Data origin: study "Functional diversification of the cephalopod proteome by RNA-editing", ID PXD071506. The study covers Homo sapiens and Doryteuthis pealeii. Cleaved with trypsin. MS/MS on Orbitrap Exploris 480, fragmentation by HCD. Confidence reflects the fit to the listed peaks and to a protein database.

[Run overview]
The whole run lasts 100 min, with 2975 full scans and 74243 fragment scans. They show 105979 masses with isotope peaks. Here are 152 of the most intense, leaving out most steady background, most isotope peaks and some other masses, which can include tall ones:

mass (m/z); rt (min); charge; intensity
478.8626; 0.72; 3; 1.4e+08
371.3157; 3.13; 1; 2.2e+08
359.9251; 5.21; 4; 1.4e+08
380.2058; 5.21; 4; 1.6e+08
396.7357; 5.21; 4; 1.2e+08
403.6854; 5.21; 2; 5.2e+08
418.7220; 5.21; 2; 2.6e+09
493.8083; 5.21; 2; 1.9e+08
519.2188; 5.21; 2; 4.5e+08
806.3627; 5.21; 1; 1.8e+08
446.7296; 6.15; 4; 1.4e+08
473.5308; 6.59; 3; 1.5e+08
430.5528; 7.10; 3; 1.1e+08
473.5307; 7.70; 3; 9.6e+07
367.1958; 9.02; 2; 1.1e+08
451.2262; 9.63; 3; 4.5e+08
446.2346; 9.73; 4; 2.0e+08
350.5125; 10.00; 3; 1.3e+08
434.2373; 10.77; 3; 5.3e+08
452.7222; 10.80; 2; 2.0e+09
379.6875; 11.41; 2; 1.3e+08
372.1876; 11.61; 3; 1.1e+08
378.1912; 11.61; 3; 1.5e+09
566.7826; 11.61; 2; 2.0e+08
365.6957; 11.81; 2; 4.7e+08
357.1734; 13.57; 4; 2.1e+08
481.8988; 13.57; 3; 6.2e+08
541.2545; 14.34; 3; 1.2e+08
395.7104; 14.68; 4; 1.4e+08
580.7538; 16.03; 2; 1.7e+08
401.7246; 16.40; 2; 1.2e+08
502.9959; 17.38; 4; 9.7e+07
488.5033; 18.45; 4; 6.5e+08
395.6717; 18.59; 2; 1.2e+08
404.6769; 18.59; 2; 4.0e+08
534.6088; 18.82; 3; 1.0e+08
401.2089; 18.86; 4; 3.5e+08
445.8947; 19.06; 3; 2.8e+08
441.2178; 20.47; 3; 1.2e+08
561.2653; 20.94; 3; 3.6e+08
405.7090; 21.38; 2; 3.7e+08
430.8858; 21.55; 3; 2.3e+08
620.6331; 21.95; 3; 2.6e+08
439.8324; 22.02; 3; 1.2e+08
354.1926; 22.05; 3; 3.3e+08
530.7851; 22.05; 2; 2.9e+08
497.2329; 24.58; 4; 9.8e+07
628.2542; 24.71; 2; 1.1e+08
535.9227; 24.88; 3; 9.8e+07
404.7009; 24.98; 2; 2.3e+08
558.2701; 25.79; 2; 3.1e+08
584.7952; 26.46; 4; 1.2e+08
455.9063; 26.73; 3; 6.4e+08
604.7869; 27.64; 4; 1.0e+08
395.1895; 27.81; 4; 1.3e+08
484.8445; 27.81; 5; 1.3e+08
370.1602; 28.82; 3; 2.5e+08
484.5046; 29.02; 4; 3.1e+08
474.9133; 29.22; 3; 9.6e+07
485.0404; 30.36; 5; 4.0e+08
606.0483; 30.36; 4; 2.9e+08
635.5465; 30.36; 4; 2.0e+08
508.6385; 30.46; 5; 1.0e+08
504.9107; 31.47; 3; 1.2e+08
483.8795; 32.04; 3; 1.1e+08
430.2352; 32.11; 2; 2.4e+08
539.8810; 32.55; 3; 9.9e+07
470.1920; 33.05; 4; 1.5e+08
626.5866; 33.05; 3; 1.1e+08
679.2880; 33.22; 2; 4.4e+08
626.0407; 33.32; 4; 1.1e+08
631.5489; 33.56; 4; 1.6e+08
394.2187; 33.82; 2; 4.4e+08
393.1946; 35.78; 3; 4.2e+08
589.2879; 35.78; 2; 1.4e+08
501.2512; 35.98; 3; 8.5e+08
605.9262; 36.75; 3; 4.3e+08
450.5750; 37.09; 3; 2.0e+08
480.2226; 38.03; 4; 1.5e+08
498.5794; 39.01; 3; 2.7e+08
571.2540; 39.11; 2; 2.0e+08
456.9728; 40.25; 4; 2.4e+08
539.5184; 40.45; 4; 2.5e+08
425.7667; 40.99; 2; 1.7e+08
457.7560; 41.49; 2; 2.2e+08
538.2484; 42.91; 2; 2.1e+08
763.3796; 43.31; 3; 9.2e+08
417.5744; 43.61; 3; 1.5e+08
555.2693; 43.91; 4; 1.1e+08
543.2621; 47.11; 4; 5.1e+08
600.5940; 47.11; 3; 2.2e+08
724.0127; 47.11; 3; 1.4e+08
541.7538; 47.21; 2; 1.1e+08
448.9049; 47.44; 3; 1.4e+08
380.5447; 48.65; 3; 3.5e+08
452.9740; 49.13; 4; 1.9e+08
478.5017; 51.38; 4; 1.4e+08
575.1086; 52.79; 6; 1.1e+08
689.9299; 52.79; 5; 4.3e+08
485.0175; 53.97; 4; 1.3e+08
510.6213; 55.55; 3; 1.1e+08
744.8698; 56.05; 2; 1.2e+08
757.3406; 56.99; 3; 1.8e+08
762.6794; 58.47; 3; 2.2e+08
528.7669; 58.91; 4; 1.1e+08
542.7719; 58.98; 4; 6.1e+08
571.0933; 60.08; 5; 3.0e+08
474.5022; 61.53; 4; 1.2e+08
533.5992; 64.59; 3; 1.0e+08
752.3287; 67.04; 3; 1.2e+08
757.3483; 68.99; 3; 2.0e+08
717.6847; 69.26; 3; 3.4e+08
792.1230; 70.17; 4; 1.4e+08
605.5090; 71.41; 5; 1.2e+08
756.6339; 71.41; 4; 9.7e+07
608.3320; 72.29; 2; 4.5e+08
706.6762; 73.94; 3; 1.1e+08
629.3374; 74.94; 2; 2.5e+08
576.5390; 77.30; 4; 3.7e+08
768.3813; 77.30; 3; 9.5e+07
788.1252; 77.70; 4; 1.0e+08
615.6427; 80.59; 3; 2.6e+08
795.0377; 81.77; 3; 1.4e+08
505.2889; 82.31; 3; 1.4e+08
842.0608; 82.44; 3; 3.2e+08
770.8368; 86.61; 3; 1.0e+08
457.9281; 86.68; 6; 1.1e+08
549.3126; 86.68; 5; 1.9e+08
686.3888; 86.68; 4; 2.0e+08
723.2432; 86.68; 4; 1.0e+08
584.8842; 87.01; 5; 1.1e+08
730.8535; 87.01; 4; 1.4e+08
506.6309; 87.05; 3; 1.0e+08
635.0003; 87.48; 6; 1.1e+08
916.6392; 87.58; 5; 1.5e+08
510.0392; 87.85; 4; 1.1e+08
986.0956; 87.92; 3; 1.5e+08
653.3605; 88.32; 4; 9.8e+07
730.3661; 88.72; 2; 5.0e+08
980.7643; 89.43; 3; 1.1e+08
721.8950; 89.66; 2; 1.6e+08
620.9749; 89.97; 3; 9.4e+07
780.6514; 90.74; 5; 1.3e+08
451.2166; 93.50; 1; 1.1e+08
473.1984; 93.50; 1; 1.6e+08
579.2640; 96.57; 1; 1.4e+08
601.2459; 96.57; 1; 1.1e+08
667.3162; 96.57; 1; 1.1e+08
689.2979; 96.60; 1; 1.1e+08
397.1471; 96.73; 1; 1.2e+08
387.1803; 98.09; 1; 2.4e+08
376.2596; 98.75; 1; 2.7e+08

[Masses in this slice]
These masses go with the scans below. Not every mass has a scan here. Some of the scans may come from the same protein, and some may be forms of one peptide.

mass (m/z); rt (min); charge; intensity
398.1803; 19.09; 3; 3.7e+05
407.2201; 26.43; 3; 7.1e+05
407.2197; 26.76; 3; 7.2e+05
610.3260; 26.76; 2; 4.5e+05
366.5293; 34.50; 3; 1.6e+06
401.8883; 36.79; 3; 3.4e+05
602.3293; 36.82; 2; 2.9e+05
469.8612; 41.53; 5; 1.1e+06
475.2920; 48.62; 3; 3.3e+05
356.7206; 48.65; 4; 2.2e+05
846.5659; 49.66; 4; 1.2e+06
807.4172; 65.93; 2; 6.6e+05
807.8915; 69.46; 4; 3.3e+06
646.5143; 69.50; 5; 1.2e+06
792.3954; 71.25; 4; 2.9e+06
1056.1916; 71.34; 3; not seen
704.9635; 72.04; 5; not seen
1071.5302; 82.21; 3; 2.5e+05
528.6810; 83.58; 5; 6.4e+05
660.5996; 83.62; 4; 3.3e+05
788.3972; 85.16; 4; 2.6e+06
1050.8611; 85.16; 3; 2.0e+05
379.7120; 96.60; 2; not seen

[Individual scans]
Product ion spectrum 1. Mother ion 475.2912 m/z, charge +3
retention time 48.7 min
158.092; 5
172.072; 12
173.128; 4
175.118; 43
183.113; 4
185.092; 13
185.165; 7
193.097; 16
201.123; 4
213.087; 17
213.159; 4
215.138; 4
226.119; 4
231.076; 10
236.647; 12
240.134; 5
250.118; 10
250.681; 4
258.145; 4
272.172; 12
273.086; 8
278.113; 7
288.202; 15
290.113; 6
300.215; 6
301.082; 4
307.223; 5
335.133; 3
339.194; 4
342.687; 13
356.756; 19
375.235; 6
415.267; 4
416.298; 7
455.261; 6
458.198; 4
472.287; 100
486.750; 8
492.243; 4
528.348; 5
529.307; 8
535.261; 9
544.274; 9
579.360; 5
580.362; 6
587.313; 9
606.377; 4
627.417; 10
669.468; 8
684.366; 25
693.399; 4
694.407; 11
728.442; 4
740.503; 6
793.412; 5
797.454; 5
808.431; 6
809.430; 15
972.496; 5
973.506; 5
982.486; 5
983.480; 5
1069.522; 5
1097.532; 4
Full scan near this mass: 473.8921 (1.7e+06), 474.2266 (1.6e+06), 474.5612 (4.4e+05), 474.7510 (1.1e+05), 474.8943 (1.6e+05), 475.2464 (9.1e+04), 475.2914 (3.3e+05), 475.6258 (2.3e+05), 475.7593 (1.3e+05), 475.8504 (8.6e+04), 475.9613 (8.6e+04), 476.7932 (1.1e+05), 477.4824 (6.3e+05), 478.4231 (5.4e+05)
Top hit: ASKKIVLPDPSIR - 99%
Marked peaks:
158.092; 5 = y1-NH3
172.072; 12 = ?
173.128; 4 = int SI-CO
175.118; 43 = y1
183.113; 4 = int SI-H2O
185.092; 13 = int PS
185.165; 7 = int IV-CO
193.097; 16 = ?
201.123; 4 = int SI
213.087; 17 = int PD
213.159; 4 = int IV
215.138; 4 = ?
226.119; 4 = ?
231.076; 10 = ?
236.647; 12 = y4^2
240.134; 5 = ?
250.118; 10 = ?
250.681; 4 = ?
258.145; 4 = ?
272.172; 12 = ?
273.086; 8 = ?
278.113; 7 = ?
288.202; 15 = y2
290.113; 6 = ?
300.215; 6 = ?
301.082; 4 = ?
307.223; 5 = ?
335.133; 3 = ?
339.194; 4 = ?
342.687; 13 = y6^2
356.756; 19 = ?
375.235; 6 = y3
415.267; 4 = b4
416.298; 7 = ?
455.261; 6 = y4-NH3
458.198; 4 = ?
472.287; 100 = y4
486.750; 8 = ?
492.243; 4 = ?
528.348; 5 = b5
529.307; 8 = ?
535.261; 9 = ?
544.274; 9 = ?
579.360; 5 = ?
580.362; 6 = ?
587.313; 9 = y5
606.377; 4 = ?
627.417; 10 = b6
669.468; 8 = ?
684.366; 25 = y6
693.399; 4 = ?
694.407; 11 = ?
728.442; 4 = ?
740.503; 6 = b7
793.412; 5 = ?
797.454; 5 = y7
808.431; 6 = ?
809.430; 15 = ?
972.496; 5 = ?
973.506; 5 = ?
982.486; 5 = ?
983.480; 5 = ?
1069.522; 5 = ?
1097.532; 4 = ?

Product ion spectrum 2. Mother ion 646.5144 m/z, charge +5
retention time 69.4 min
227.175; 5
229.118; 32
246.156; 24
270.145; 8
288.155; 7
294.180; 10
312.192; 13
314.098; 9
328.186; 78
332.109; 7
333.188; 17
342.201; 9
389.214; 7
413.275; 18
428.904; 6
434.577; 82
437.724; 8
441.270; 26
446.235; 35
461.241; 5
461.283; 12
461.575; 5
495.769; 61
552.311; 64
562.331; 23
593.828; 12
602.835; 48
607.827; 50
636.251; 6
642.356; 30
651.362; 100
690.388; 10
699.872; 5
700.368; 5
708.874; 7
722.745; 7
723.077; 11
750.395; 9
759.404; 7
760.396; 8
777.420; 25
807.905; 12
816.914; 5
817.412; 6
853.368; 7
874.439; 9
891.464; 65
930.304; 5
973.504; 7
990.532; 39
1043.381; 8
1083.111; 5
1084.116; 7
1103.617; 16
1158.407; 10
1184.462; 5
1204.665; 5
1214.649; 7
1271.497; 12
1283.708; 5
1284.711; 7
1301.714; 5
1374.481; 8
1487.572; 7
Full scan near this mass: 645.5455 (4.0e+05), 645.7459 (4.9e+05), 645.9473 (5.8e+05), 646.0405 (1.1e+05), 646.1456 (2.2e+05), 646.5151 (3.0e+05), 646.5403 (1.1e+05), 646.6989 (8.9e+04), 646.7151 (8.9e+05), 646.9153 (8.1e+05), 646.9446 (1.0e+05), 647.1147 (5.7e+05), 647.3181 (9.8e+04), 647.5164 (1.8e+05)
Top hit: LVDIIC[+119.0041]EKM[+15.9949]SESLDTDPTLVNSQTKGTR - 75% / something else - 25%
Marked peaks:
227.175; 5 = int II
229.118; 32 = int DI
246.156; 24 = ?
270.145; 8 = ?
288.155; 7 = ?
294.180; 10 = int PTL-H2O
312.192; 13 = int PTL
314.098; 9 = int DTD-H2O
328.186; 78 = b3
332.109; 7 = int DTD
333.188; 17 = y3
342.201; 9 = int DII
389.214; 7 = y7^2
413.275; 18 = a4
428.904; 6 = ?
434.577; 82 = y12^3
437.724; 8 = y8-NH3^2
441.270; 26 = b4
446.235; 35 = y8^2
461.241; 5 = ?
461.283; 12 = y4
461.575; 5 = ?
495.769; 61 = y9^2
552.311; 64 = y10^2
562.331; 23 = y5
593.828; 12 = y11-H2O^2
602.835; 48 = y11^2
607.827; 50 = ?
636.251; 6 = ?
642.356; 30 = y12-H2O^2
651.362; 100 = y12^2
690.388; 10 = y6
699.872; 5 = y13-H2O^2
700.368; 5 = y13-NH3^2
708.874; 7 = y13^2
722.745; 7 = ?
723.077; 11 = ?
750.395; 9 = y14-H2O^2
759.404; 7 = y14^2
760.396; 8 = y7-NH3
777.420; 25 = y7
807.905; 12 = y15-H2O^2
816.914; 5 = y15^2
817.412; 6 = y15^2 13C
853.368; 7 = ?
874.439; 9 = y8-NH3
891.464; 65 = y8
930.304; 5 = ?
973.504; 7 = y9-NH3
990.532; 39 = y9
1043.381; 8 = ?
1083.111; 5 = ?
1084.116; 7 = ?
1103.617; 16 = y10
1158.407; 10 = ?
1184.462; 5 = ?
1204.665; 5 = y11
1214.649; 7 = ?
1271.497; 12 = ?
1283.708; 5 = y12-H2O
1284.711; 7 = y12-H2O 13C
1301.714; 5 = y12
1374.481; 8 = ?
1487.572; 7 = ?

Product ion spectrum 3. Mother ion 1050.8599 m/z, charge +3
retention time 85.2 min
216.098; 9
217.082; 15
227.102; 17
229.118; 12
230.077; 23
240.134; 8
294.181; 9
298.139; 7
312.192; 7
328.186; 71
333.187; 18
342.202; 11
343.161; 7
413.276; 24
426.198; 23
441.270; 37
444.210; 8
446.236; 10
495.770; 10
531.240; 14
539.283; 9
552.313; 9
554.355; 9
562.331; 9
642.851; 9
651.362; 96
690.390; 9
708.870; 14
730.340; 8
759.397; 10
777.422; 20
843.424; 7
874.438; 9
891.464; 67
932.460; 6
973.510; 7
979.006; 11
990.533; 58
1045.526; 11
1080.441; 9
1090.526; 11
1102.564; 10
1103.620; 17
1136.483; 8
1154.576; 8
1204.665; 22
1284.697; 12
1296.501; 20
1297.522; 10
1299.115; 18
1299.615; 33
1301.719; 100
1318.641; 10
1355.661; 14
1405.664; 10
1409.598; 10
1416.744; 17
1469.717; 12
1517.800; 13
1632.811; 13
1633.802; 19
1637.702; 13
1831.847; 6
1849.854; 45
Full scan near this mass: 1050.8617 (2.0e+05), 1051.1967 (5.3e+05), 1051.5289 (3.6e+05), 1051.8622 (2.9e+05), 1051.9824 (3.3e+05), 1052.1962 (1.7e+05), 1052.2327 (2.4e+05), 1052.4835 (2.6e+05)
Top hit: LVDIIC[+57.0215]EKMSESLDTDPTLVNSQTKGTR - 99%
Marked peaks:
216.098; 9 = int SQ
217.082; 15 = int SE
227.102; 17 = ?
229.118; 12 = int DI
230.077; 23 = ?
240.134; 8 = ?
294.181; 9 = int PTL-H2O
298.139; 7 = ?
312.192; 7 = int PTL
328.186; 71 = b3
333.187; 18 = y3
342.202; 11 = int DII
343.161; 7 = ?
413.276; 24 = a4
426.198; 23 = ?
441.270; 37 = b4
444.210; 8 = ?
446.236; 10 = y8^2
495.770; 10 = y9^2
531.240; 14 = ?
539.283; 9 = ?
552.313; 9 = y10^2
554.355; 9 = b5
562.331; 9 = y5
642.851; 9 = y12-NH3^2
651.362; 96 = y12^2
690.390; 9 = y6
708.870; 14 = y13^2
730.340; 8 = ?
759.397; 10 = y14^2
777.422; 20 = y7
843.424; 7 = b7
874.438; 9 = y8-NH3
891.464; 67 = y8
932.460; 6 = ?
973.510; 7 = y9-NH3
979.006; 11 = ?
990.533; 58 = y9
1045.526; 11 = ?
1080.441; 9 = ?
1090.526; 11 = y20^2
1102.564; 10 = b9
1103.620; 17 = y10
1136.483; 8 = ?
1154.576; 8 = y21^2
1204.665; 22 = y11
1284.697; 12 = y12-NH3
1296.501; 20 = ?
1297.522; 10 = ?
1299.115; 18 = y23^2
1299.615; 33 = y23^2 13C
1301.719; 100 = y12
1318.641; 10 = b11
1355.661; 14 = y24^2
1405.664; 10 = b12
1409.598; 10 = ?
1416.744; 17 = y13
1469.717; 12 = y26^2
1517.800; 13 = y14
1632.811; 13 = y15
1633.802; 19 = y15 13C
1637.702; 13 = ?
1831.847; 6 = b16-H2O
1849.854; 45 = b16

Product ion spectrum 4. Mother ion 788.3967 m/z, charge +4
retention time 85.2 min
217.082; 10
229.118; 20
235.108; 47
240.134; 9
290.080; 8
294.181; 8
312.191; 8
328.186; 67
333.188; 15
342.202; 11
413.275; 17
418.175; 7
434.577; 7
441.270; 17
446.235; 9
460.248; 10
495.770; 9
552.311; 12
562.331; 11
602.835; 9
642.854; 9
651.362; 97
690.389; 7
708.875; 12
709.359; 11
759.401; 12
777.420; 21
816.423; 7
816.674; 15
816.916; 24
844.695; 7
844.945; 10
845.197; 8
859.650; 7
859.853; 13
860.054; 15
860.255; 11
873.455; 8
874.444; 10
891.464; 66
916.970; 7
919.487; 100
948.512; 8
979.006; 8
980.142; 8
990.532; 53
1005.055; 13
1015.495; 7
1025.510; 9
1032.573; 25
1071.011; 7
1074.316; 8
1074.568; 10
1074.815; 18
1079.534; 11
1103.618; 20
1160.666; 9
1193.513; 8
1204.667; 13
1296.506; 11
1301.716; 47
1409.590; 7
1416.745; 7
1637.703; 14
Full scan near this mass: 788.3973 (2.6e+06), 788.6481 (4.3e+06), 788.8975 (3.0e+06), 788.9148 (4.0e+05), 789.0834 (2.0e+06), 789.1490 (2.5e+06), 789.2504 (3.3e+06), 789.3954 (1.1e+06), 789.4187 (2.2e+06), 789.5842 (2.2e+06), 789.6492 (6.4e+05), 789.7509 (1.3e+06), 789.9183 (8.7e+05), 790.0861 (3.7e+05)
The same neutral mass as scan 3, at another charge and at about the same time. Shared peaks include scan 3's y10, y10^2, y11, y12, y12^2, y13, y13^2 and y14^2.
Top hit: LVDIIC[+57.0215]EKMSESLDTDPTLVNSQTKGTR - 99%
Marked peaks:
217.082; 10 = int SE
229.118; 20 = int DI
235.108; 47 = ?
240.134; 9 = ?
290.080; 8 = int C[+57.0215]E
294.181; 8 = int PTL-H2O
312.191; 8 = int PTL
328.186; 67 = b3
333.188; 15 = y3
342.202; 11 = int DII
413.275; 17 = a4
418.175; 7 = int C[+57.0215]EK
434.577; 7 = y12^3
441.270; 17 = b4
446.235; 9 = y8^2
460.248; 10 = ?
495.770; 9 = y9^2
552.311; 12 = y10^2
562.331; 11 = y5
602.835; 9 = y11^2
642.854; 9 = y12-NH3^2
651.362; 97 = y12^2
690.389; 7 = y6
708.875; 12 = y13^2
709.359; 11 = ?
759.401; 12 = y14^2
777.420; 21 = y7
816.423; 7 = ?
816.674; 15 = ?
816.916; 24 = y15^2
844.695; 7 = ?
844.945; 10 = ?
845.197; 8 = ?
859.650; 7 = ?
859.853; 13 = ?
860.054; 15 = ?
860.255; 11 = ?
873.455; 8 = y16^2
874.444; 10 = y8-NH3
891.464; 66 = y8
916.970; 7 = y17^2
919.487; 100 = ?
948.512; 8 = ?
979.006; 8 = ?
980.142; 8 = y26^3
990.532; 53 = y9
1005.055; 13 = ?
1015.495; 7 = ?
1025.510; 9 = ?
1032.573; 25 = ?
1071.011; 7 = ?
1074.316; 8 = ?
1074.568; 10 = ?
1074.815; 18 = ?
1079.534; 11 = ?
1103.618; 20 = y10
1160.666; 9 = ?
1193.513; 8 = ?
1204.667; 13 = y11
1296.506; 11 = ?
1301.716; 47 = y12
1409.590; 7 = ?
1416.745; 7 = y13
1637.703; 14 = ?

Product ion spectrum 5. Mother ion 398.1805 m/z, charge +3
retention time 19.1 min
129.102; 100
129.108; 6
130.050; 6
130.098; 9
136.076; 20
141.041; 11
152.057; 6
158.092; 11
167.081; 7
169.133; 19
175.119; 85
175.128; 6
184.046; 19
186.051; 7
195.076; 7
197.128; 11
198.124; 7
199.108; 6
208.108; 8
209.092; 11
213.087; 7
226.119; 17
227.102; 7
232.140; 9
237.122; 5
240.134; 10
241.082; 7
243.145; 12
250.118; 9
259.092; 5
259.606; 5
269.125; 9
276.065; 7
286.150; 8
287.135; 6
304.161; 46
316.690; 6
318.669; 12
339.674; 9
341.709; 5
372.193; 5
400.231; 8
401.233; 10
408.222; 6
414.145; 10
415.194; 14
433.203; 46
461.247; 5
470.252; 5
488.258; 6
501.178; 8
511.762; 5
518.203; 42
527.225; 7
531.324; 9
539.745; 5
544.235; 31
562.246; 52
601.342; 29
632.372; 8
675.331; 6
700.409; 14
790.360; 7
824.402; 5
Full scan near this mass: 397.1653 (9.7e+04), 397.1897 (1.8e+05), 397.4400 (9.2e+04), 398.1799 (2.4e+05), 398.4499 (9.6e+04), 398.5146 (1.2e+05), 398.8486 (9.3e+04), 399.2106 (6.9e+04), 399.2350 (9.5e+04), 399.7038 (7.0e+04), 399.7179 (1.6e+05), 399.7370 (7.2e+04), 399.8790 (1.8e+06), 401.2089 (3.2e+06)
Top hit: NKC[+57.0215]DLEEER - 99%
Marked peaks:
129.102; 100 = ?
129.108; 6 = ?
130.050; 6 = ?
130.098; 9 = ?
136.076; 20 = ?
141.041; 11 = ?
152.057; 6 = ?
158.092; 11 = y1-NH3
167.081; 7 = ?
169.133; 19 = ?
175.119; 85 = y1
175.128; 6 = ?
184.046; 19 = ?
186.051; 7 = ?
195.076; 7 = ?
197.128; 11 = ?
198.124; 7 = ?
199.108; 6 = ?
208.108; 8 = ?
209.092; 11 = ?
213.087; 7 = ?
226.119; 17 = b2-NH3
227.102; 7 = ?
232.140; 9 = ?
237.122; 5 = ?
240.134; 10 = ?
241.082; 7 = int EE-H2O
243.145; 12 = b2
250.118; 9 = ?
259.092; 5 = int EE
259.606; 5 = b4^2
269.125; 9 = ?
276.065; 7 = int C[+57.0215]D
286.150; 8 = y2-H2O
287.135; 6 = y2-NH3
304.161; 46 = y2
316.690; 6 = ?
318.669; 12 = ?
339.674; 9 = ?
341.709; 5 = ?
372.193; 5 = ?
400.231; 8 = ?
401.233; 10 = ?
408.222; 6 = ?
414.145; 10 = ?
415.194; 14 = y3-H2O
433.203; 46 = y3
461.247; 5 = ?
470.252; 5 = ?
488.258; 6 = ?
501.178; 8 = b4-NH3
511.762; 5 = ?
518.203; 42 = b4
527.225; 7 = ?
531.324; 9 = ?
539.745; 5 = y8^2
544.235; 31 = y4-H2O
562.246; 52 = y4
601.342; 29 = ?
632.372; 8 = ?
675.331; 6 = y5
700.409; 14 = ?
790.360; 7 = y6
824.402; 5 = ?

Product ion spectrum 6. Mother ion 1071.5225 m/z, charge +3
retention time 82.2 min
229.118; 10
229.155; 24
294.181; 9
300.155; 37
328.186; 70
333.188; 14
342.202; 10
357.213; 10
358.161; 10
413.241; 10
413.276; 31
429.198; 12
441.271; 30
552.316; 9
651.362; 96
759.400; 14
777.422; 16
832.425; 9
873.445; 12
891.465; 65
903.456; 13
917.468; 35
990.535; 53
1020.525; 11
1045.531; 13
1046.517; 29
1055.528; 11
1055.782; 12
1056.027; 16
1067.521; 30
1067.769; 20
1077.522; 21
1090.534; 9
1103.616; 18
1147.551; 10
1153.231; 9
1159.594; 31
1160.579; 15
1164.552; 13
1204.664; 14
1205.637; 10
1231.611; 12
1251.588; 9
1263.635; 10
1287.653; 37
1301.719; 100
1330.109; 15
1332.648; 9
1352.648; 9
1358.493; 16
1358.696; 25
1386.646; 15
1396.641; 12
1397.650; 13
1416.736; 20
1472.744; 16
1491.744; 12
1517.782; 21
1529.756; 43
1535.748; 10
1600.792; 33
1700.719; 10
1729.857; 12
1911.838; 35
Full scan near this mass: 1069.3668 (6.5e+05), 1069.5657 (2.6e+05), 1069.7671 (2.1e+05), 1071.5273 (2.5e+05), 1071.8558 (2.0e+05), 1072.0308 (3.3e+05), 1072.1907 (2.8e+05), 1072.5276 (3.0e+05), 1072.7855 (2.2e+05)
Against scan 3, the neutral mass is about 61.99 Da heavier. Shared peaks include scan 3's y10^2, y11, y12, y12^2, y13, y14, y14^2 and y20^2. Moved by the same mass, divided by the ion's charge: scan 3's b9 to 1164.552, b16 to 1911.838, y23^2 to 1330.109, y24^2 to 1386.646.
Top hit: LVDIIC[+119.0041]EKMSESLDTDPTLVNSQTKGTR - 85% / something else - 15%
Marked peaks:
229.118; 10 = int DI
229.155; 24 = ?
294.181; 9 = ?
300.155; 37 = ?
328.186; 70 = b3
333.188; 14 = y3
342.202; 10 = int DII
357.213; 10 = ?
358.161; 10 = ?
413.241; 10 = ?
413.276; 31 = a4
429.198; 12 = ?
441.271; 30 = b4
552.316; 9 = y10^2
651.362; 96 = y12^2
759.400; 14 = y14^2
777.422; 16 = y7
832.425; 9 = ?
873.445; 12 = ?
891.465; 65 = y8
903.456; 13 = ?
917.468; 35 = ?
990.535; 53 = y9
1020.525; 11 = ?
1045.531; 13 = ?
1046.517; 29 = ?
1055.528; 11 = ?
1055.782; 12 = ?
1056.027; 16 = ?
1067.521; 30 = ?
1067.769; 20 = ?
1077.522; 21 = ?
1090.534; 9 = y20^2
1103.616; 18 = y10
1147.551; 10 = ?
1153.231; 9 = ?
1159.594; 31 = ?
1160.579; 15 = ?
1164.552; 13 = b9
1204.664; 14 = y11
1205.637; 10 = ?
1231.611; 12 = ?
1251.588; 9 = b10
1263.635; 10 = ?
1287.653; 37 = ?
1301.719; 100 = y12
1330.109; 15 = y23^2
1332.648; 9 = ?
1352.648; 9 = ?
1358.493; 16 = ?
1358.696; 25 = ?
1386.646; 15 = y24^2
1396.641; 12 = ?
1397.650; 13 = ?
1416.736; 20 = y13
1472.744; 16 = ?
1491.744; 12 = ?
1517.782; 21 = y14
1529.756; 43 = ?
1535.748; 10 = ?
1600.792; 33 = ?
1700.719; 10 = ?
1729.857; 12 = ?
1911.838; 35 = b16

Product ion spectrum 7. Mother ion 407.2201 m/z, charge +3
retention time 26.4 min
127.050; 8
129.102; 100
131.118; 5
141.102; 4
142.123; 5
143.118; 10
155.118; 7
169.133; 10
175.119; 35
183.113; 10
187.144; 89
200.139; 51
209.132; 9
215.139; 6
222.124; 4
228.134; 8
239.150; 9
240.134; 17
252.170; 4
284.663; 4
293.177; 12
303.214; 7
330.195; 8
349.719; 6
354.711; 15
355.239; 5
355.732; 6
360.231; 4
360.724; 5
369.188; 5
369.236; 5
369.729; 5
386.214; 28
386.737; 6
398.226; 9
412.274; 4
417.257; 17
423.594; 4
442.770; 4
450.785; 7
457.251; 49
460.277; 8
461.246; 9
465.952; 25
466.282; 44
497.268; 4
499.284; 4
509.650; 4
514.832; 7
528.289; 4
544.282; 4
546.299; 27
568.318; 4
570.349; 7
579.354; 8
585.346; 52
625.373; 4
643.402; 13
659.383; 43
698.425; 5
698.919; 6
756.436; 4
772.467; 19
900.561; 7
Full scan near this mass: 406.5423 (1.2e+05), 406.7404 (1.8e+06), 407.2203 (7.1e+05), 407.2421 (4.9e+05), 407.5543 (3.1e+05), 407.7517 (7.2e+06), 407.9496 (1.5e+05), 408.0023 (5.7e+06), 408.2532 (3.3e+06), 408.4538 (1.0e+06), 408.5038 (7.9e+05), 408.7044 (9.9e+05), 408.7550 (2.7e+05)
Top hit: GDVKVIM[+15.9949]ATNR - 85% / something else - 15%
Marked peaks:
127.050; 8 = ?
129.102; 100 = ?
131.118; 5 = ?
141.102; 4 = ?
142.123; 5 = ?
143.118; 10 = ?
155.118; 7 = ?
169.133; 10 = ?
175.119; 35 = y1
183.113; 10 = ?
187.144; 89 = ?
200.139; 51 = ?
209.132; 9 = ?
215.139; 6 = ?
222.124; 4 = y4-H2O^2
228.134; 8 = ?
239.150; 9 = ?
240.134; 17 = ?
252.170; 4 = ?
284.663; 4 = ?
293.177; 12 = ?
303.214; 7 = ?
330.195; 8 = ?
349.719; 6 = ?
354.711; 15 = ?
355.239; 5 = ?
355.732; 6 = ?
360.231; 4 = ?
360.724; 5 = ?
369.188; 5 = ?
369.236; 5 = ?
369.729; 5 = ?
386.214; 28 = ?
386.737; 6 = ?
398.226; 9 = ?
412.274; 4 = ?
417.257; 17 = ?
423.594; 4 = ?
442.770; 4 = ?
450.785; 7 = ?
457.251; 49 = b9-H2O^2
460.277; 8 = ?
461.246; 9 = y4
465.952; 25 = ?
466.282; 44 = ?
497.268; 4 = ?
499.284; 4 = b5
509.650; 4 = ?
514.832; 7 = ?
528.289; 4 = ?
544.282; 4 = y5-CH4SO
546.299; 27 = ?
568.318; 4 = ?
570.349; 7 = ?
579.354; 8 = ?
585.346; 52 = ?
625.373; 4 = ?
643.402; 13 = ?
659.383; 43 = ?
698.425; 5 = ?
698.919; 6 = ?
756.436; 4 = y7-CH4SO
772.467; 19 = ?
900.561; 7 = ?

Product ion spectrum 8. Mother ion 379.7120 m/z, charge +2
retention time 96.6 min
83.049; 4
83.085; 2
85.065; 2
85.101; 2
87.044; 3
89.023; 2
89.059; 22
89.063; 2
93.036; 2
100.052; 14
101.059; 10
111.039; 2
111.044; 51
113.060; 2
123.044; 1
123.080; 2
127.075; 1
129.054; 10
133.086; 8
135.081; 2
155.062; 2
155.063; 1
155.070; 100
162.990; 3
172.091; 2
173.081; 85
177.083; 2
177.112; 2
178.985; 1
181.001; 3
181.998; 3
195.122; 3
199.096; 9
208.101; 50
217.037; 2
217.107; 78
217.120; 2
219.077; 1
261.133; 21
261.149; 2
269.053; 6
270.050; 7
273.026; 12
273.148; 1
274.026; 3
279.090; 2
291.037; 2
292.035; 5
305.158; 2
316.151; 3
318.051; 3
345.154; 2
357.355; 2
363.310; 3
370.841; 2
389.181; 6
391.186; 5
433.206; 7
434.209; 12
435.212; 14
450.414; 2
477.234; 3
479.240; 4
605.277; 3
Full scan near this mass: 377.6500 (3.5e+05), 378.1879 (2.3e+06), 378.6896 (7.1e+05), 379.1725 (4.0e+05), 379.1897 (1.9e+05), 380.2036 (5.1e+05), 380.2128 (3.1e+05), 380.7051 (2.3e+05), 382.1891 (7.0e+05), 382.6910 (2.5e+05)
Top hit: no reliable match

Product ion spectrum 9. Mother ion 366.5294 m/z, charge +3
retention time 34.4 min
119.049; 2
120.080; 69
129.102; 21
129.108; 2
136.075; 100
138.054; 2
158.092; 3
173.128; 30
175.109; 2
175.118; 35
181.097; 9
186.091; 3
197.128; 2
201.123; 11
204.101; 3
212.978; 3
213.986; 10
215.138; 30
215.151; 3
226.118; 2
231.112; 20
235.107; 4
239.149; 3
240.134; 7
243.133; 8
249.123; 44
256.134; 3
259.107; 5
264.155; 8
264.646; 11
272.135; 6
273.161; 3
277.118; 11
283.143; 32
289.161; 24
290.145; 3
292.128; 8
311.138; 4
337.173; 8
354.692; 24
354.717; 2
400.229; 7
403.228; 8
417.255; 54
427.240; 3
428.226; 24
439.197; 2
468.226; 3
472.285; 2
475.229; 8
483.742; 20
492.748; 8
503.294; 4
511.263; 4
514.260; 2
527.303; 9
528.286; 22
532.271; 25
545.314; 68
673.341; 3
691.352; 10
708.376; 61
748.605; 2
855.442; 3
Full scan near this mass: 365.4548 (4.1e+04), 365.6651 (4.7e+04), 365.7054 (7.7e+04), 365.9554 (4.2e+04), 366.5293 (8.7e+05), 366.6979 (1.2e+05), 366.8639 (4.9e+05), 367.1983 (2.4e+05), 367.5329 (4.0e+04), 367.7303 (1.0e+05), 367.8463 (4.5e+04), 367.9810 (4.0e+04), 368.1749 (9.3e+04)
Top hit: LEFYQKNR - 99%
Marked peaks:
119.049; 2 = ?
120.080; 69 = F immonium
129.102; 21 = ?
129.108; 2 = ?
136.075; 100 = Y immonium
138.054; 2 = ?
158.092; 3 = y1-NH3
173.128; 30 = ?
175.109; 2 = ?
175.118; 35 = y1
181.097; 9 = ?
186.091; 3 = ?
197.128; 2 = ?
201.123; 11 = ?
204.101; 3 = ?
212.978; 3 = ?
213.986; 10 = ?
215.138; 30 = a2
215.151; 3 = ?
226.118; 2 = ?
231.112; 20 = ?
235.107; 4 = ?
239.149; 3 = ?
240.134; 7 = ?
243.133; 8 = b2
249.123; 44 = int EF-CO
256.134; 3 = ?
259.107; 5 = int EF-H2O
264.155; 8 = ?
264.646; 11 = y4-NH3^2
272.135; 6 = y2-NH3
273.161; 3 = y4^2
277.118; 11 = int EF
283.143; 32 = int FY-CO
289.161; 24 = y2
290.145; 3 = ?
292.128; 8 = int YQ
311.138; 4 = int FY
337.173; 8 = ?
354.692; 24 = y5^2
354.717; 2 = ?
400.229; 7 = y3-NH3
403.228; 8 = ?
417.255; 54 = y3
427.240; 3 = ?
428.226; 24 = y6^2
439.197; 2 = int FYQ
468.226; 3 = ?
472.285; 2 = ?
475.229; 8 = ?
483.742; 20 = y7-H2O^2
492.748; 8 = y7^2
503.294; 4 = ?
511.263; 4 = ?
514.260; 2 = ?
527.303; 9 = y4-H2O
528.286; 22 = y4-NH3
532.271; 25 = ?
545.314; 68 = y4
673.341; 3 = ?
691.352; 10 = y5-NH3
708.376; 61 = y5
748.605; 2 = ?
855.442; 3 = y6

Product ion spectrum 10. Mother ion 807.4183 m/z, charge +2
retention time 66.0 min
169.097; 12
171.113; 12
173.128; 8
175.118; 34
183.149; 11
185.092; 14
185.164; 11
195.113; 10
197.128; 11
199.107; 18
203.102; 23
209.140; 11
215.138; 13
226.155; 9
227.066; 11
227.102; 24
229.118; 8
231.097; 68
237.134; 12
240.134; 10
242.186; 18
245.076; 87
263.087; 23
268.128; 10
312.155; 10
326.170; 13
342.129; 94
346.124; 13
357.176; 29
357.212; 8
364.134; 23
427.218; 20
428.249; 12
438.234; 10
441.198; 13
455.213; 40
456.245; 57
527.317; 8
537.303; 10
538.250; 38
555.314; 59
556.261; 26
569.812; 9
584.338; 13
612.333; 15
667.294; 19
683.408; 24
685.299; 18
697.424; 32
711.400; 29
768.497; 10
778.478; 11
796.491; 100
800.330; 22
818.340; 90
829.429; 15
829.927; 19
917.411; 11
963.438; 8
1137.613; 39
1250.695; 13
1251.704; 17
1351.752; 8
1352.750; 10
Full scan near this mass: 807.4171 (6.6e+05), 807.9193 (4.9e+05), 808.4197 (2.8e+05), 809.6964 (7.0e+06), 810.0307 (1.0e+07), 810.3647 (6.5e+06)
Top hit: unidentified

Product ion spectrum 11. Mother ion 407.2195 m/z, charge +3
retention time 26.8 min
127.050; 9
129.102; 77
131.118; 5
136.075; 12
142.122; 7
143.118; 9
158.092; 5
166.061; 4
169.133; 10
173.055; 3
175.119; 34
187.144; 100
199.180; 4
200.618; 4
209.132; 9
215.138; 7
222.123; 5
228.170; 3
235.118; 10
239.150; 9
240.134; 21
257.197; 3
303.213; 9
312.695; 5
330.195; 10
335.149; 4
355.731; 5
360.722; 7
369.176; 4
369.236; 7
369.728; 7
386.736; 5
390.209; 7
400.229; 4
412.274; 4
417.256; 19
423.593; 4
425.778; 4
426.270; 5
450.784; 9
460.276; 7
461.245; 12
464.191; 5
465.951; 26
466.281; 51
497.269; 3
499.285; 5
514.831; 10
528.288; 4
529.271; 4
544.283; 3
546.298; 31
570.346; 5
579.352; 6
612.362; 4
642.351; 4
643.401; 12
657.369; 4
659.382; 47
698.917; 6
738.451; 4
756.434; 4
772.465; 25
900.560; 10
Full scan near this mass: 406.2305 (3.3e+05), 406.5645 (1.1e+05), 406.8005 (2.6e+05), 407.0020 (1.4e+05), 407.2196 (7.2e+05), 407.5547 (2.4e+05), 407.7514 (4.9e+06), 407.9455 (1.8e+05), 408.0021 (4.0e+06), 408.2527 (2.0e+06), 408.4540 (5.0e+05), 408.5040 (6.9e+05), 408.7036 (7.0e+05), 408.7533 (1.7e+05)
Same precursor as scan 7 and at about the same time. The peaks in common include scan 7's b5, y1 and y4.
Top hit: GDVKVIM[+15.9949]ATNR - 90%
Marked peaks:
127.050; 9 = ?
129.102; 77 = ?
131.118; 5 = ?
136.075; 12 = ?
142.122; 7 = ?
143.118; 9 = ?
158.092; 5 = y1-NH3
166.061; 4 = ?
169.133; 10 = ?
173.055; 3 = b2
175.119; 34 = y1
187.144; 100 = ?
199.180; 4 = ?
200.618; 4 = ?
209.132; 9 = ?
215.138; 7 = ?
222.123; 5 = y4-H2O^2
228.170; 3 = ?
235.118; 10 = ?
239.150; 9 = ?
240.134; 21 = ?
257.197; 3 = ?
303.213; 9 = ?
312.695; 5 = ?
330.195; 10 = ?
335.149; 4 = ?
355.731; 5 = ?
360.722; 7 = ?
369.176; 4 = ?
369.236; 7 = ?
369.728; 7 = ?
386.736; 5 = ?
390.209; 7 = y3
400.229; 4 = ?
412.274; 4 = ?
417.256; 19 = ?
423.593; 4 = ?
425.778; 4 = ?
426.270; 5 = ?
450.784; 9 = ?
460.276; 7 = ?
461.245; 12 = y4
464.191; 5 = ?
465.951; 26 = ?
466.281; 51 = ?
497.269; 3 = ?
499.285; 5 = b5
514.831; 10 = ?
528.288; 4 = ?
529.271; 4 = ?
544.283; 3 = y5-CH4SO
546.298; 31 = ?
570.346; 5 = ?
579.352; 6 = ?
612.362; 4 = ?
642.351; 4 = ?
643.401; 12 = ?
657.369; 4 = y6-CH4SO
659.382; 47 = ?
698.917; 6 = ?
738.451; 4 = ?
756.434; 4 = y7-CH4SO
772.465; 25 = ?
900.560; 10 = ?

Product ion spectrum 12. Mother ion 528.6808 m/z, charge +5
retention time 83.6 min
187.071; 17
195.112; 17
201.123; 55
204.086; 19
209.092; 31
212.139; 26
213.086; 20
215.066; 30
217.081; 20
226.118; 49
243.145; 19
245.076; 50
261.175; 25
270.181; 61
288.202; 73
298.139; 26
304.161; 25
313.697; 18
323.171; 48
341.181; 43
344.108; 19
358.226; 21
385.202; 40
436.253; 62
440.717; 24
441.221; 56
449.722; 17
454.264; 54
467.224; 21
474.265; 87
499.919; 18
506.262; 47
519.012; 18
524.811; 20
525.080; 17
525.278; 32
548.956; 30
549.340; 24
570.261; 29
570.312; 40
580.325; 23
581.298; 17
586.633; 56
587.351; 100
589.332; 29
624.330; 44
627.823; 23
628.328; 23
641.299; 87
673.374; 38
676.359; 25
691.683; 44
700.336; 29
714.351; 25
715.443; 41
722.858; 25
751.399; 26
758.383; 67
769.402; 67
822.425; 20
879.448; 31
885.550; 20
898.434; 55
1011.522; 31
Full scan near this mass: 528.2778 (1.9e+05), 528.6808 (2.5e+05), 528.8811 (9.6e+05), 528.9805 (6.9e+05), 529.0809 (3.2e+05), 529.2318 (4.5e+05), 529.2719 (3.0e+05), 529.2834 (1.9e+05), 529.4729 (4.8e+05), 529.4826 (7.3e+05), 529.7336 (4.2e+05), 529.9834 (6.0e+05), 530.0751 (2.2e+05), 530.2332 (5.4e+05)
Top hit: EPAQLLLLLAKT[+79.9663]QELEKEAHER - 90%
Marked peaks:
187.071; 17 = ?
195.112; 17 = ?
201.123; 55 = ?
204.086; 19 = ?
209.092; 31 = b2-H2O
212.139; 26 = ?
213.086; 20 = ?
215.066; 30 = ?
217.081; 20 = ?
226.118; 49 = ?
243.145; 19 = ?
245.076; 50 = ?
261.175; 25 = ?
270.181; 61 = ?
288.202; 73 = ?
298.139; 26 = b3
304.161; 25 = y2
313.697; 18 = ?
323.171; 48 = ?
341.181; 43 = ?
344.108; 19 = ?
358.226; 21 = ?
385.202; 40 = y6^2
436.253; 62 = ?
440.717; 24 = y7-H2O^2
441.221; 56 = y3
449.722; 17 = y7^2
454.264; 54 = ?
467.224; 21 = ?
474.265; 87 = ?
499.919; 18 = ?
506.262; 47 = y8^2
519.012; 18 = ?
524.811; 20 = ?
525.080; 17 = precursor-H2O^5
525.278; 32 = precursor-NH3^5
548.956; 30 = ?
549.340; 24 = ?
570.261; 29 = ?
570.312; 40 = ?
580.325; 23 = ?
581.298; 17 = ?
586.633; 56 = ?
587.351; 100 = ?
589.332; 29 = ?
624.330; 44 = ?
627.823; 23 = ?
628.328; 23 = ?
641.299; 87 = y5
673.374; 38 = ?
676.359; 25 = ?
691.683; 44 = ?
700.336; 29 = ?
714.351; 25 = ?
715.443; 41 = ?
722.858; 25 = ?
751.399; 26 = ?
758.383; 67 = ?
769.402; 67 = y6
822.425; 20 = b21^3
879.448; 31 = ?
885.550; 20 = ?
898.434; 55 = y7
1011.522; 31 = y8

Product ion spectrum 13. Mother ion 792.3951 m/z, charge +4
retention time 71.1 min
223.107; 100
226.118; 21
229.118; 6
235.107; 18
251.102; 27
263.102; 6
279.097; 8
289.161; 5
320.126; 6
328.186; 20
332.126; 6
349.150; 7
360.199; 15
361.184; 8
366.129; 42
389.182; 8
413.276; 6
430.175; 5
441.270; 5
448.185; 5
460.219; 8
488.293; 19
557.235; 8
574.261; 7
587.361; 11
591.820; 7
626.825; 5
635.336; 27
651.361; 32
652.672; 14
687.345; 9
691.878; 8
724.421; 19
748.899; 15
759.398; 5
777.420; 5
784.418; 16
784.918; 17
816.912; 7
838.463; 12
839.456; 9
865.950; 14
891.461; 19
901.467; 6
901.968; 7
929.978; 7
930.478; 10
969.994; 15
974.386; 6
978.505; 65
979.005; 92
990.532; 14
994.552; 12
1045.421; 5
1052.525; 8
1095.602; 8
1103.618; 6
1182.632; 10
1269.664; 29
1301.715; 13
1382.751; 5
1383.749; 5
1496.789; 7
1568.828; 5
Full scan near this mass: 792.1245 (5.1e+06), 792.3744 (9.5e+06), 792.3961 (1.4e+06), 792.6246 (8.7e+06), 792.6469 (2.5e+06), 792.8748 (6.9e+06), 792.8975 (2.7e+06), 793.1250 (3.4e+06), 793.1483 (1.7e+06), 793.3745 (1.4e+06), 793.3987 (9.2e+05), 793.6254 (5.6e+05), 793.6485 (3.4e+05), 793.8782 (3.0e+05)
Compared with scan 3, this peptide measures about 15.99 Da heavier. The peaks in common include scan 3's b4, y7, y8, y9, y10, y12, y12^2 and y14^2.
Top hit: LVDIIC[+57.0215]EKM[+15.9949]SESLDTDPTLVNSQTKGTR - 90%
Marked peaks:
223.107; 100 = ?
226.118; 21 = ?
229.118; 6 = ?
235.107; 18 = ?
251.102; 27 = ?
263.102; 6 = ?
279.097; 8 = ?
289.161; 5 = ?
320.126; 6 = ?
328.186; 20 = b3
332.126; 6 = ?
349.150; 7 = ?
360.199; 15 = ?
361.184; 8 = ?
366.129; 42 = ?
389.182; 8 = ?
413.276; 6 = a4
430.175; 5 = ?
441.270; 5 = b4
448.185; 5 = ?
460.219; 8 = ?
488.293; 19 = ?
557.235; 8 = ?
574.261; 7 = ?
587.361; 11 = ?
591.820; 7 = ?
626.825; 5 = ?
635.336; 27 = ?
651.361; 32 = y12^2
652.672; 14 = ?
687.345; 9 = ?
691.878; 8 = ?
724.421; 19 = ?
748.899; 15 = ?
759.398; 5 = y14^2
777.420; 5 = y7
784.418; 16 = ?
784.918; 17 = ?
816.912; 7 = y15^2
838.463; 12 = ?
839.456; 9 = ?
865.950; 14 = ?
891.461; 19 = y8
901.467; 6 = ?
901.968; 7 = ?
929.978; 7 = ?
930.478; 10 = ?
969.994; 15 = ?
974.386; 6 = ?
978.505; 65 = ?
979.005; 92 = ?
990.532; 14 = y9
994.552; 12 = ?
1045.421; 5 = ?
1052.525; 8 = ?
1095.602; 8 = ?
1103.618; 6 = y10
1182.632; 10 = ?
1269.664; 29 = ?
1301.715; 13 = y12
1382.751; 5 = ?
1383.749; 5 = ?
1496.789; 7 = ?
1568.828; 5 = ?

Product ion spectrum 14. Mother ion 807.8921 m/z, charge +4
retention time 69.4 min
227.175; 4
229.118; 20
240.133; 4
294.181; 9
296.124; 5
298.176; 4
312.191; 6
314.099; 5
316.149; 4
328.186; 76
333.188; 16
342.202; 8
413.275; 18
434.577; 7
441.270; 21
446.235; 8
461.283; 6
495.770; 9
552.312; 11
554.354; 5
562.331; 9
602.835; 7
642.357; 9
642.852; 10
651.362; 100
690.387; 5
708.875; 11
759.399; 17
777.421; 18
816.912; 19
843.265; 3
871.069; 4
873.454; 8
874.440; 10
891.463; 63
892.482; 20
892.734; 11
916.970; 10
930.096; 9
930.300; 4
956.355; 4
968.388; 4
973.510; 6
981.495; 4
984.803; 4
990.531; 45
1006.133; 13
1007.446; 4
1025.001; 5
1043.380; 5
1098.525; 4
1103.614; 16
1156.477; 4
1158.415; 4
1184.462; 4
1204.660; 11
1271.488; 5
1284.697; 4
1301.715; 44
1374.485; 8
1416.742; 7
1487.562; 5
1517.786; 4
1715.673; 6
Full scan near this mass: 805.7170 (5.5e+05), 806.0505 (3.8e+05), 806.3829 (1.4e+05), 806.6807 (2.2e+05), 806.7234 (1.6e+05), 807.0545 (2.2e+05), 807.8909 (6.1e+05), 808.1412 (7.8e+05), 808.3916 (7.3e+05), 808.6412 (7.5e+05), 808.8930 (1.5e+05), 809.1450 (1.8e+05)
Relative to scan 6, this peptide measures about 15.99 Da heavier. The peaks in common include that scan's y10, y10^2, y11, y12, y12^2, y13, y14 and y14^2. Shifted by that mass, divided by the ion's charge: that scan's y20^2 to 1098.525.
Top hit: LVDIIC[+119.0041]EKM[+15.9949]SESLDTDPTLVNSQTKGTR - 75% / something else - 25%
Marked peaks:
227.175; 4 = int II
229.118; 20 = int DI
240.133; 4 = ?
294.181; 9 = int PTL-H2O
296.124; 5 = ?
298.176; 4 = ?
312.191; 6 = int PTL
314.099; 5 = ?
316.149; 4 = int SLD
328.186; 76 = b3
333.188; 16 = y3
342.202; 8 = int DII
413.275; 18 = a4
434.577; 7 = y12^3
441.270; 21 = b4
446.235; 8 = y8^2
461.283; 6 = y4
495.770; 9 = y9^2
552.312; 11 = y10^2
554.354; 5 = b5
562.331; 9 = y5
602.835; 7 = y11^2
642.357; 9 = y12-H2O^2
642.852; 10 = y12-NH3^2
651.362; 100 = y12^2
690.387; 5 = y6
708.875; 11 = y13^2
759.399; 17 = y14^2
777.421; 18 = y7
816.912; 19 = y15^2
843.265; 3 = ?
871.069; 4 = ?
873.454; 8 = y16^2
874.440; 10 = y8-NH3
891.463; 63 = y8
892.482; 20 = ?
892.734; 11 = ?
916.970; 10 = y17^2
930.096; 9 = y24^3
930.300; 4 = ?
956.355; 4 = ?
968.388; 4 = ?
973.510; 6 = y9-NH3
981.495; 4 = y18^2
984.803; 4 = ?
990.531; 45 = y9
1006.133; 13 = y26^3
1007.446; 4 = ?
1025.001; 5 = y19^2
1043.380; 5 = ?
1098.525; 4 = y20^2
1103.614; 16 = y10
1156.477; 4 = ?
1158.415; 4 = ?
1184.462; 4 = ?
1204.660; 11 = y11
1271.488; 5 = ?
1284.697; 4 = y12-NH3
1301.715; 44 = y12
1374.485; 8 = ?
1416.742; 7 = y13
1487.562; 5 = ?
1517.786; 4 = y14
1715.673; 6 = ?

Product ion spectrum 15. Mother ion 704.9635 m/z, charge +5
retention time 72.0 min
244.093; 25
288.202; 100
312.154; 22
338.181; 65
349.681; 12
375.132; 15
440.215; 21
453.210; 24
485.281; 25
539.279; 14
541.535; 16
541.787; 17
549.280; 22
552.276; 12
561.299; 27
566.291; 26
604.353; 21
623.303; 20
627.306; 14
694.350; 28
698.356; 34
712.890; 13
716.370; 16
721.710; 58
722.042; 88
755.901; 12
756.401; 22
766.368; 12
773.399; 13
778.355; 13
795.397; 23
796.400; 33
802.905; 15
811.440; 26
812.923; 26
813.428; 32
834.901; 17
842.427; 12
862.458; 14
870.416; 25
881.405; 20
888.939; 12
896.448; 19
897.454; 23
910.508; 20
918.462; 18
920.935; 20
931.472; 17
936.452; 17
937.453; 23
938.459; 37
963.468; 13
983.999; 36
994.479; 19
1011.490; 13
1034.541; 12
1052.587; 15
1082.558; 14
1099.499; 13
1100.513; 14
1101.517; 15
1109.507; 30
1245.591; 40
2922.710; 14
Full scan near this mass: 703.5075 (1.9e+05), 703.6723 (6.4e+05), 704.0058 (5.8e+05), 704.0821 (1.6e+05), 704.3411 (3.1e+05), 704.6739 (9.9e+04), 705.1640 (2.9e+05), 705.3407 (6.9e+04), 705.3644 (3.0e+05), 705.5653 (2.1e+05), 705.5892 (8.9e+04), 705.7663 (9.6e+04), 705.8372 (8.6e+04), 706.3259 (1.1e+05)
Top hit: unassigned
Several fragments fit a peptide of similar m/z: KFVEVMSDYNTTQIDYR/3 at m/z 703.67, with y2 338.181, y3 453.210, y4 566.291, y5 694.350, y6 795.397, y7 896.448, b8 936.452

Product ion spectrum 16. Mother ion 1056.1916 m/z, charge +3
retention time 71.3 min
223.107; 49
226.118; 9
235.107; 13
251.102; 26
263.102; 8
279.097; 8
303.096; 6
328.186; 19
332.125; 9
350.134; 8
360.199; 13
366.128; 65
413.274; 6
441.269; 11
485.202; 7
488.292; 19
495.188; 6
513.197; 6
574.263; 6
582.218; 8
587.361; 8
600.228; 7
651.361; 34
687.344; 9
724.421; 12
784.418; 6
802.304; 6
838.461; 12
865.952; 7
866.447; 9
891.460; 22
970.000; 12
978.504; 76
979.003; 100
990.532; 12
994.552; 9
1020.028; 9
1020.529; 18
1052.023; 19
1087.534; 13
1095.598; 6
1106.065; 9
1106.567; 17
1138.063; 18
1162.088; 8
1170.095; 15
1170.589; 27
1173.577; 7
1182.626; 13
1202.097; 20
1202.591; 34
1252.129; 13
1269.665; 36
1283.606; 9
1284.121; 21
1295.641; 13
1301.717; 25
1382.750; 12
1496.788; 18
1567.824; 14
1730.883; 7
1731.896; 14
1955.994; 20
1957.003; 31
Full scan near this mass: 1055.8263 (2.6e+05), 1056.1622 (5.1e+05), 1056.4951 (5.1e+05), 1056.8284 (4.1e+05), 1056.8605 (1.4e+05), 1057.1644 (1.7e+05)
Same neutral mass as scan 13, in a different charge state and at about the same time. The peaks in common include that scan's b3, b4, y8, y9, y12 and y12^2.
Top hit: LVDIIC[+57.0215]EKM[+15.9949]SESLDTDPTLVNSQTKGTR - 60% / something else - 40%
Marked peaks:
223.107; 49 = ?
226.118; 9 = ?
235.107; 13 = ?
251.102; 26 = ?
263.102; 8 = ?
279.097; 8 = ?
303.096; 6 = ?
328.186; 19 = b3
332.125; 9 = ?
350.134; 8 = ?
360.199; 13 = ?
366.128; 65 = ?
413.274; 6 = a4
441.269; 11 = b4
485.202; 7 = ?
488.292; 19 = ?
495.188; 6 = ?
513.197; 6 = ?
574.263; 6 = ?
582.218; 8 = ?
587.361; 8 = ?
600.228; 7 = ?
651.361; 34 = y12^2
687.344; 9 = ?
724.421; 12 = ?
784.418; 6 = ?
802.304; 6 = ?
838.461; 12 = ?
865.952; 7 = ?
866.447; 9 = ?
891.460; 22 = y8
970.000; 12 = ?
978.504; 76 = ?
979.003; 100 = ?
990.532; 12 = y9
994.552; 9 = ?
1020.028; 9 = ?
1020.529; 18 = ?
1052.023; 19 = ?
1087.534; 13 = ?
1095.598; 6 = ?
1106.065; 9 = ?
1106.567; 17 = ?
1138.063; 18 = ?
1162.088; 8 = ?
1170.095; 15 = ?
1170.589; 27 = ?
1173.577; 7 = ?
1182.626; 13 = ?
1202.097; 20 = ?
1202.591; 34 = ?
1252.129; 13 = ?
1269.665; 36 = ?
1283.606; 9 = ?
1284.121; 21 = ?
1295.641; 13 = ?
1301.717; 25 = y12
1382.750; 12 = ?
1496.788; 18 = ?
1567.824; 14 = ?
1730.883; 7 = ?
1731.896; 14 = ?
1955.994; 20 = ?
1957.003; 31 = ?

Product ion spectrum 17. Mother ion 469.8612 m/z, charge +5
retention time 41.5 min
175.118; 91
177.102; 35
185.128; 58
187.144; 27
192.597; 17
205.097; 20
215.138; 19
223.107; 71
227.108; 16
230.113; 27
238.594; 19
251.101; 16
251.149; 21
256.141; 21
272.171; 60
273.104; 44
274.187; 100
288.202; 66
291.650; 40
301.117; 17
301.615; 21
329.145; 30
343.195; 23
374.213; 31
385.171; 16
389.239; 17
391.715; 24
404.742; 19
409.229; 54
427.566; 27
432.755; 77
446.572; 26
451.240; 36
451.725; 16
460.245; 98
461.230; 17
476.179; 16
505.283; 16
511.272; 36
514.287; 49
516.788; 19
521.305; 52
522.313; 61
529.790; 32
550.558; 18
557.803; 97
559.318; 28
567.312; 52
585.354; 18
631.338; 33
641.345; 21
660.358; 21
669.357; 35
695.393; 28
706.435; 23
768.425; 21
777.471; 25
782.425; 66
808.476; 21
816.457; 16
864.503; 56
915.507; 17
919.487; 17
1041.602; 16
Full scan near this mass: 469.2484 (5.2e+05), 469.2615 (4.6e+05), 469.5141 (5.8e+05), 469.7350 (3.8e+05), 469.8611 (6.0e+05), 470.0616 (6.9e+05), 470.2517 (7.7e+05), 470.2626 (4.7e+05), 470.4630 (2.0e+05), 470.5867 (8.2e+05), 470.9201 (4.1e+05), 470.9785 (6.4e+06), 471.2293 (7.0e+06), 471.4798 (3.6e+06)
Top hit: not identified

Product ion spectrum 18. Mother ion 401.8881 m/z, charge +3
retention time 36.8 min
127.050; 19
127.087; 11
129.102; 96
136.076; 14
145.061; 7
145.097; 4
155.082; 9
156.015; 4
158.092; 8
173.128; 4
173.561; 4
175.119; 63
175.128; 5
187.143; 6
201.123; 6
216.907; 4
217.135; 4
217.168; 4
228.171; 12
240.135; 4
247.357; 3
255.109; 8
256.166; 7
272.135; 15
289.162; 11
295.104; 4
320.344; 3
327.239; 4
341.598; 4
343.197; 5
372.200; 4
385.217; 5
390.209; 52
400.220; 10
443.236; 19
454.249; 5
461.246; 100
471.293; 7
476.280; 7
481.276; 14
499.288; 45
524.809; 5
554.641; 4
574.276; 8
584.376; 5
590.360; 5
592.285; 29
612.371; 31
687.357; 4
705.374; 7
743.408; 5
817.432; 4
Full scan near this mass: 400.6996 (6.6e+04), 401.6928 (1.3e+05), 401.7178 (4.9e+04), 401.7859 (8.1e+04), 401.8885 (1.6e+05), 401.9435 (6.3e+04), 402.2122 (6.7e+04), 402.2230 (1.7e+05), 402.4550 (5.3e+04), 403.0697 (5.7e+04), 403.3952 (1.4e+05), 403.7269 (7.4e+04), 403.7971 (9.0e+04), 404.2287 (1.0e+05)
Relative to scan 11, this peptide measures about 15.99 Da lighter. The peaks in common include scan 11's b5, y1, y3 and y4.
Top hit: GDVKVIMATNR - 99%
Marked peaks:
127.050; 19 = ?
127.087; 11 = ?
129.102; 96 = ?
136.076; 14 = ?
145.061; 7 = a2
145.097; 4 = ?
155.082; 9 = ?
156.015; 4 = ?
158.092; 8 = y1-NH3
173.128; 4 = ?
173.561; 4 = ?
175.119; 63 = y1
175.128; 5 = ?
187.143; 6 = ?
201.123; 6 = ?
216.907; 4 = ?
217.135; 4 = ?
217.168; 4 = ?
228.171; 12 = int VK
240.135; 4 = ?
247.357; 3 = ?
255.109; 8 = ?
256.166; 7 = ?
272.135; 15 = y2-NH3
289.162; 11 = y2
295.104; 4 = ?
320.344; 3 = ?
327.239; 4 = int VKV
341.598; 4 = ?
343.197; 5 = int DVK
372.200; 4 = y3-H2O
385.217; 5 = ?
390.209; 52 = y3
400.220; 10 = b4
443.236; 19 = y4-H2O
454.249; 5 = ?
461.246; 100 = y4
471.293; 7 = a5
476.280; 7 = ?
481.276; 14 = b5-H2O
499.288; 45 = b5
524.809; 5 = ?
554.641; 4 = ?
574.276; 8 = y5-H2O
584.376; 5 = a6
590.360; 5 = ?
592.285; 29 = y5
612.371; 31 = b6
687.357; 4 = y6-H2O
705.374; 7 = y6
743.408; 5 = b7
817.432; 4 = ?

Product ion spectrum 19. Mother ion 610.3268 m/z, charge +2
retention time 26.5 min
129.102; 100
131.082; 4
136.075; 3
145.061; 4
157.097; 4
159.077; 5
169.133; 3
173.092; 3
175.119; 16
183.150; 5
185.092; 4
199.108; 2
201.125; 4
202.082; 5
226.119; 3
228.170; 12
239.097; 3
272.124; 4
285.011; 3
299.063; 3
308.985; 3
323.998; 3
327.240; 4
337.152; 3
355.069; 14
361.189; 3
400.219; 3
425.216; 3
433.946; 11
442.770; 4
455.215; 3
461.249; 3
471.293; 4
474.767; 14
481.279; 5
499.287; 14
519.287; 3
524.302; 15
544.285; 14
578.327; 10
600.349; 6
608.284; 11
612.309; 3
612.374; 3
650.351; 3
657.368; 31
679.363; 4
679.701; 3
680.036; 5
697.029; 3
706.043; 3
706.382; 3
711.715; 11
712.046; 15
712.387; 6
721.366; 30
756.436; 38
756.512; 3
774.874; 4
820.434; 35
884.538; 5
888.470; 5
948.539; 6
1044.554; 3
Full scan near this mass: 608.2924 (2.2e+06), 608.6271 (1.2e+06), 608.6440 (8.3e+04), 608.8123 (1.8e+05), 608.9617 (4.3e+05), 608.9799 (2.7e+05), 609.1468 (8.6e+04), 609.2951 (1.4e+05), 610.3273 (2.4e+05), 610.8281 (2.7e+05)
The same neutral mass as scan 7, at another charge and at about the same time. Shared peaks include that scan's b5, y1 and y4.
Top hit: GDVKVIM[+15.9949]ATNR - 99%
Marked peaks:
129.102; 100 = ?
131.082; 4 = ?
136.075; 3 = ?
145.061; 4 = a2
157.097; 4 = ?
159.077; 5 = ?
169.133; 3 = ?
173.092; 3 = ?
175.119; 16 = y1
183.150; 5 = ?
185.092; 4 = ?
199.108; 2 = ?
201.125; 4 = ?
202.082; 5 = ?
226.119; 3 = ?
228.170; 12 = ?
239.097; 3 = ?
272.124; 4 = b3
285.011; 3 = ?
299.063; 3 = ?
308.985; 3 = ?
323.998; 3 = ?
327.240; 4 = int VKV
337.152; 3 = ?
355.069; 14 = ?
361.189; 3 = y6^2
400.219; 3 = b4
425.216; 3 = ?
433.946; 11 = ?
442.770; 4 = y8-CH4SO^2
455.215; 3 = ?
461.249; 3 = y4
471.293; 4 = a5
474.767; 14 = y8^2
481.279; 5 = b5-H2O
499.287; 14 = b5
519.287; 3 = ?
524.302; 15 = y9^2
544.285; 14 = y5-CH4SO
578.327; 10 = precursor-CH4SO^2
600.349; 6 = ?
608.284; 11 = y5
612.309; 3 = ?
612.374; 3 = b6
650.351; 3 = ?
657.368; 31 = y6-CH4SO
679.363; 4 = ?
679.701; 3 = ?
680.036; 5 = ?
697.029; 3 = ?
706.043; 3 = ?
706.382; 3 = ?
711.715; 11 = ?
712.046; 15 = ?
712.387; 6 = ?
721.366; 30 = y6
756.436; 38 = y7-CH4SO
756.512; 3 = ?
774.874; 4 = ?
820.434; 35 = y7
884.538; 5 = ?
888.470; 5 = ?
948.539; 6 = ?
1044.554; 3 = ?

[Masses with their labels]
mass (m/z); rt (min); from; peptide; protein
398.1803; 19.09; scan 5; NKC[+57.0215]DLEEER; Rab3 (Q25389)
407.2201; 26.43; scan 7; GDVKVIM[+15.9949]ATNR; PSMC1
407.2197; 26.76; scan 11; GDVKVIM[+15.9949]ATNR; PSMC1
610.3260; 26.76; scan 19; GDVKVIM[+15.9949]ATNR; PSMC1
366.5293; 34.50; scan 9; LEFYQKNR; G protein-coupled receptor kinase (Q9N2R0)
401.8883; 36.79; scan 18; GDVKVIMATNR; PSMC1
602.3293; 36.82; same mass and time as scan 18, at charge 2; GDVKVIMATNR; PSMC1
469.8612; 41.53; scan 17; not assigned; -
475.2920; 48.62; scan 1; ASKKIVLPDPSIR; G protein-coupled receptor kinase (Q9N2R0)
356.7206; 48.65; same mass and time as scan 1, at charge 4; ASKKIVLPDPSIR; G protein-coupled receptor kinase (Q9N2R0)
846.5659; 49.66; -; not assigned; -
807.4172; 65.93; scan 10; not assigned; -
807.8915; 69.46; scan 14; LVDIIC[+119.0041]EKM[+15.9949]SESLDTDPTLVNSQTKGTR (uncertain); Rab3 (Q25389), if the peptide is right
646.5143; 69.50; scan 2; LVDIIC[+119.0041]EKM[+15.9949]SESLDTDPTLVNSQTKGTR (uncertain); Rab3 (Q25389), if the peptide is right
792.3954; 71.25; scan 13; LVDIIC[+57.0215]EKM[+15.9949]SESLDTDPTLVNSQTKGTR; Rab3 (Q25389)
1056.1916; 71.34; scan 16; LVDIIC[+57.0215]EKM[+15.9949]SESLDTDPTLVNSQTKGTR (uncertain); Rab3 (Q25389), if the peptide is right
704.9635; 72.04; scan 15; not assigned; -
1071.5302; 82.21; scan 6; LVDIIC[+119.0041]EKMSESLDTDPTLVNSQTKGTR; Rab3 (Q25389)
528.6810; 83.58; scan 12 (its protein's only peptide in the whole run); EPAQLLLLLAKT[+79.9663]QELEKEAHER; CEP250 (rests on one peptide)
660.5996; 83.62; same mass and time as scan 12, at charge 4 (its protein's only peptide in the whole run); EPAQLLLLLAKT[+79.9663]QELEKEAHER; CEP250 (rests on one peptide)
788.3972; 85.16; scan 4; LVDIIC[+57.0215]EKMSESLDTDPTLVNSQTKGTR; Rab3 (Q25389)
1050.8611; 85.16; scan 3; LVDIIC[+57.0215]EKMSESLDTDPTLVNSQTKGTR; Rab3 (Q25389)
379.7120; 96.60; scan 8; not assigned; -

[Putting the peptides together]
- Scans 1 and 9: 2 peptides of G protein-coupled receptor kinase (Q9N2R0, Doryteuthis pealeii). These scans cover residues 28-40 and 585-592 of its 689 residues.
- Scans 3, 4, 5, 6 and 13: 2 peptides of Rab3 (Q25389, Doryteuthis pealeii). These scans cover residues 134-142 and 178-205 of its 220 residues. Scans 2, 14 and 16 may belong here too.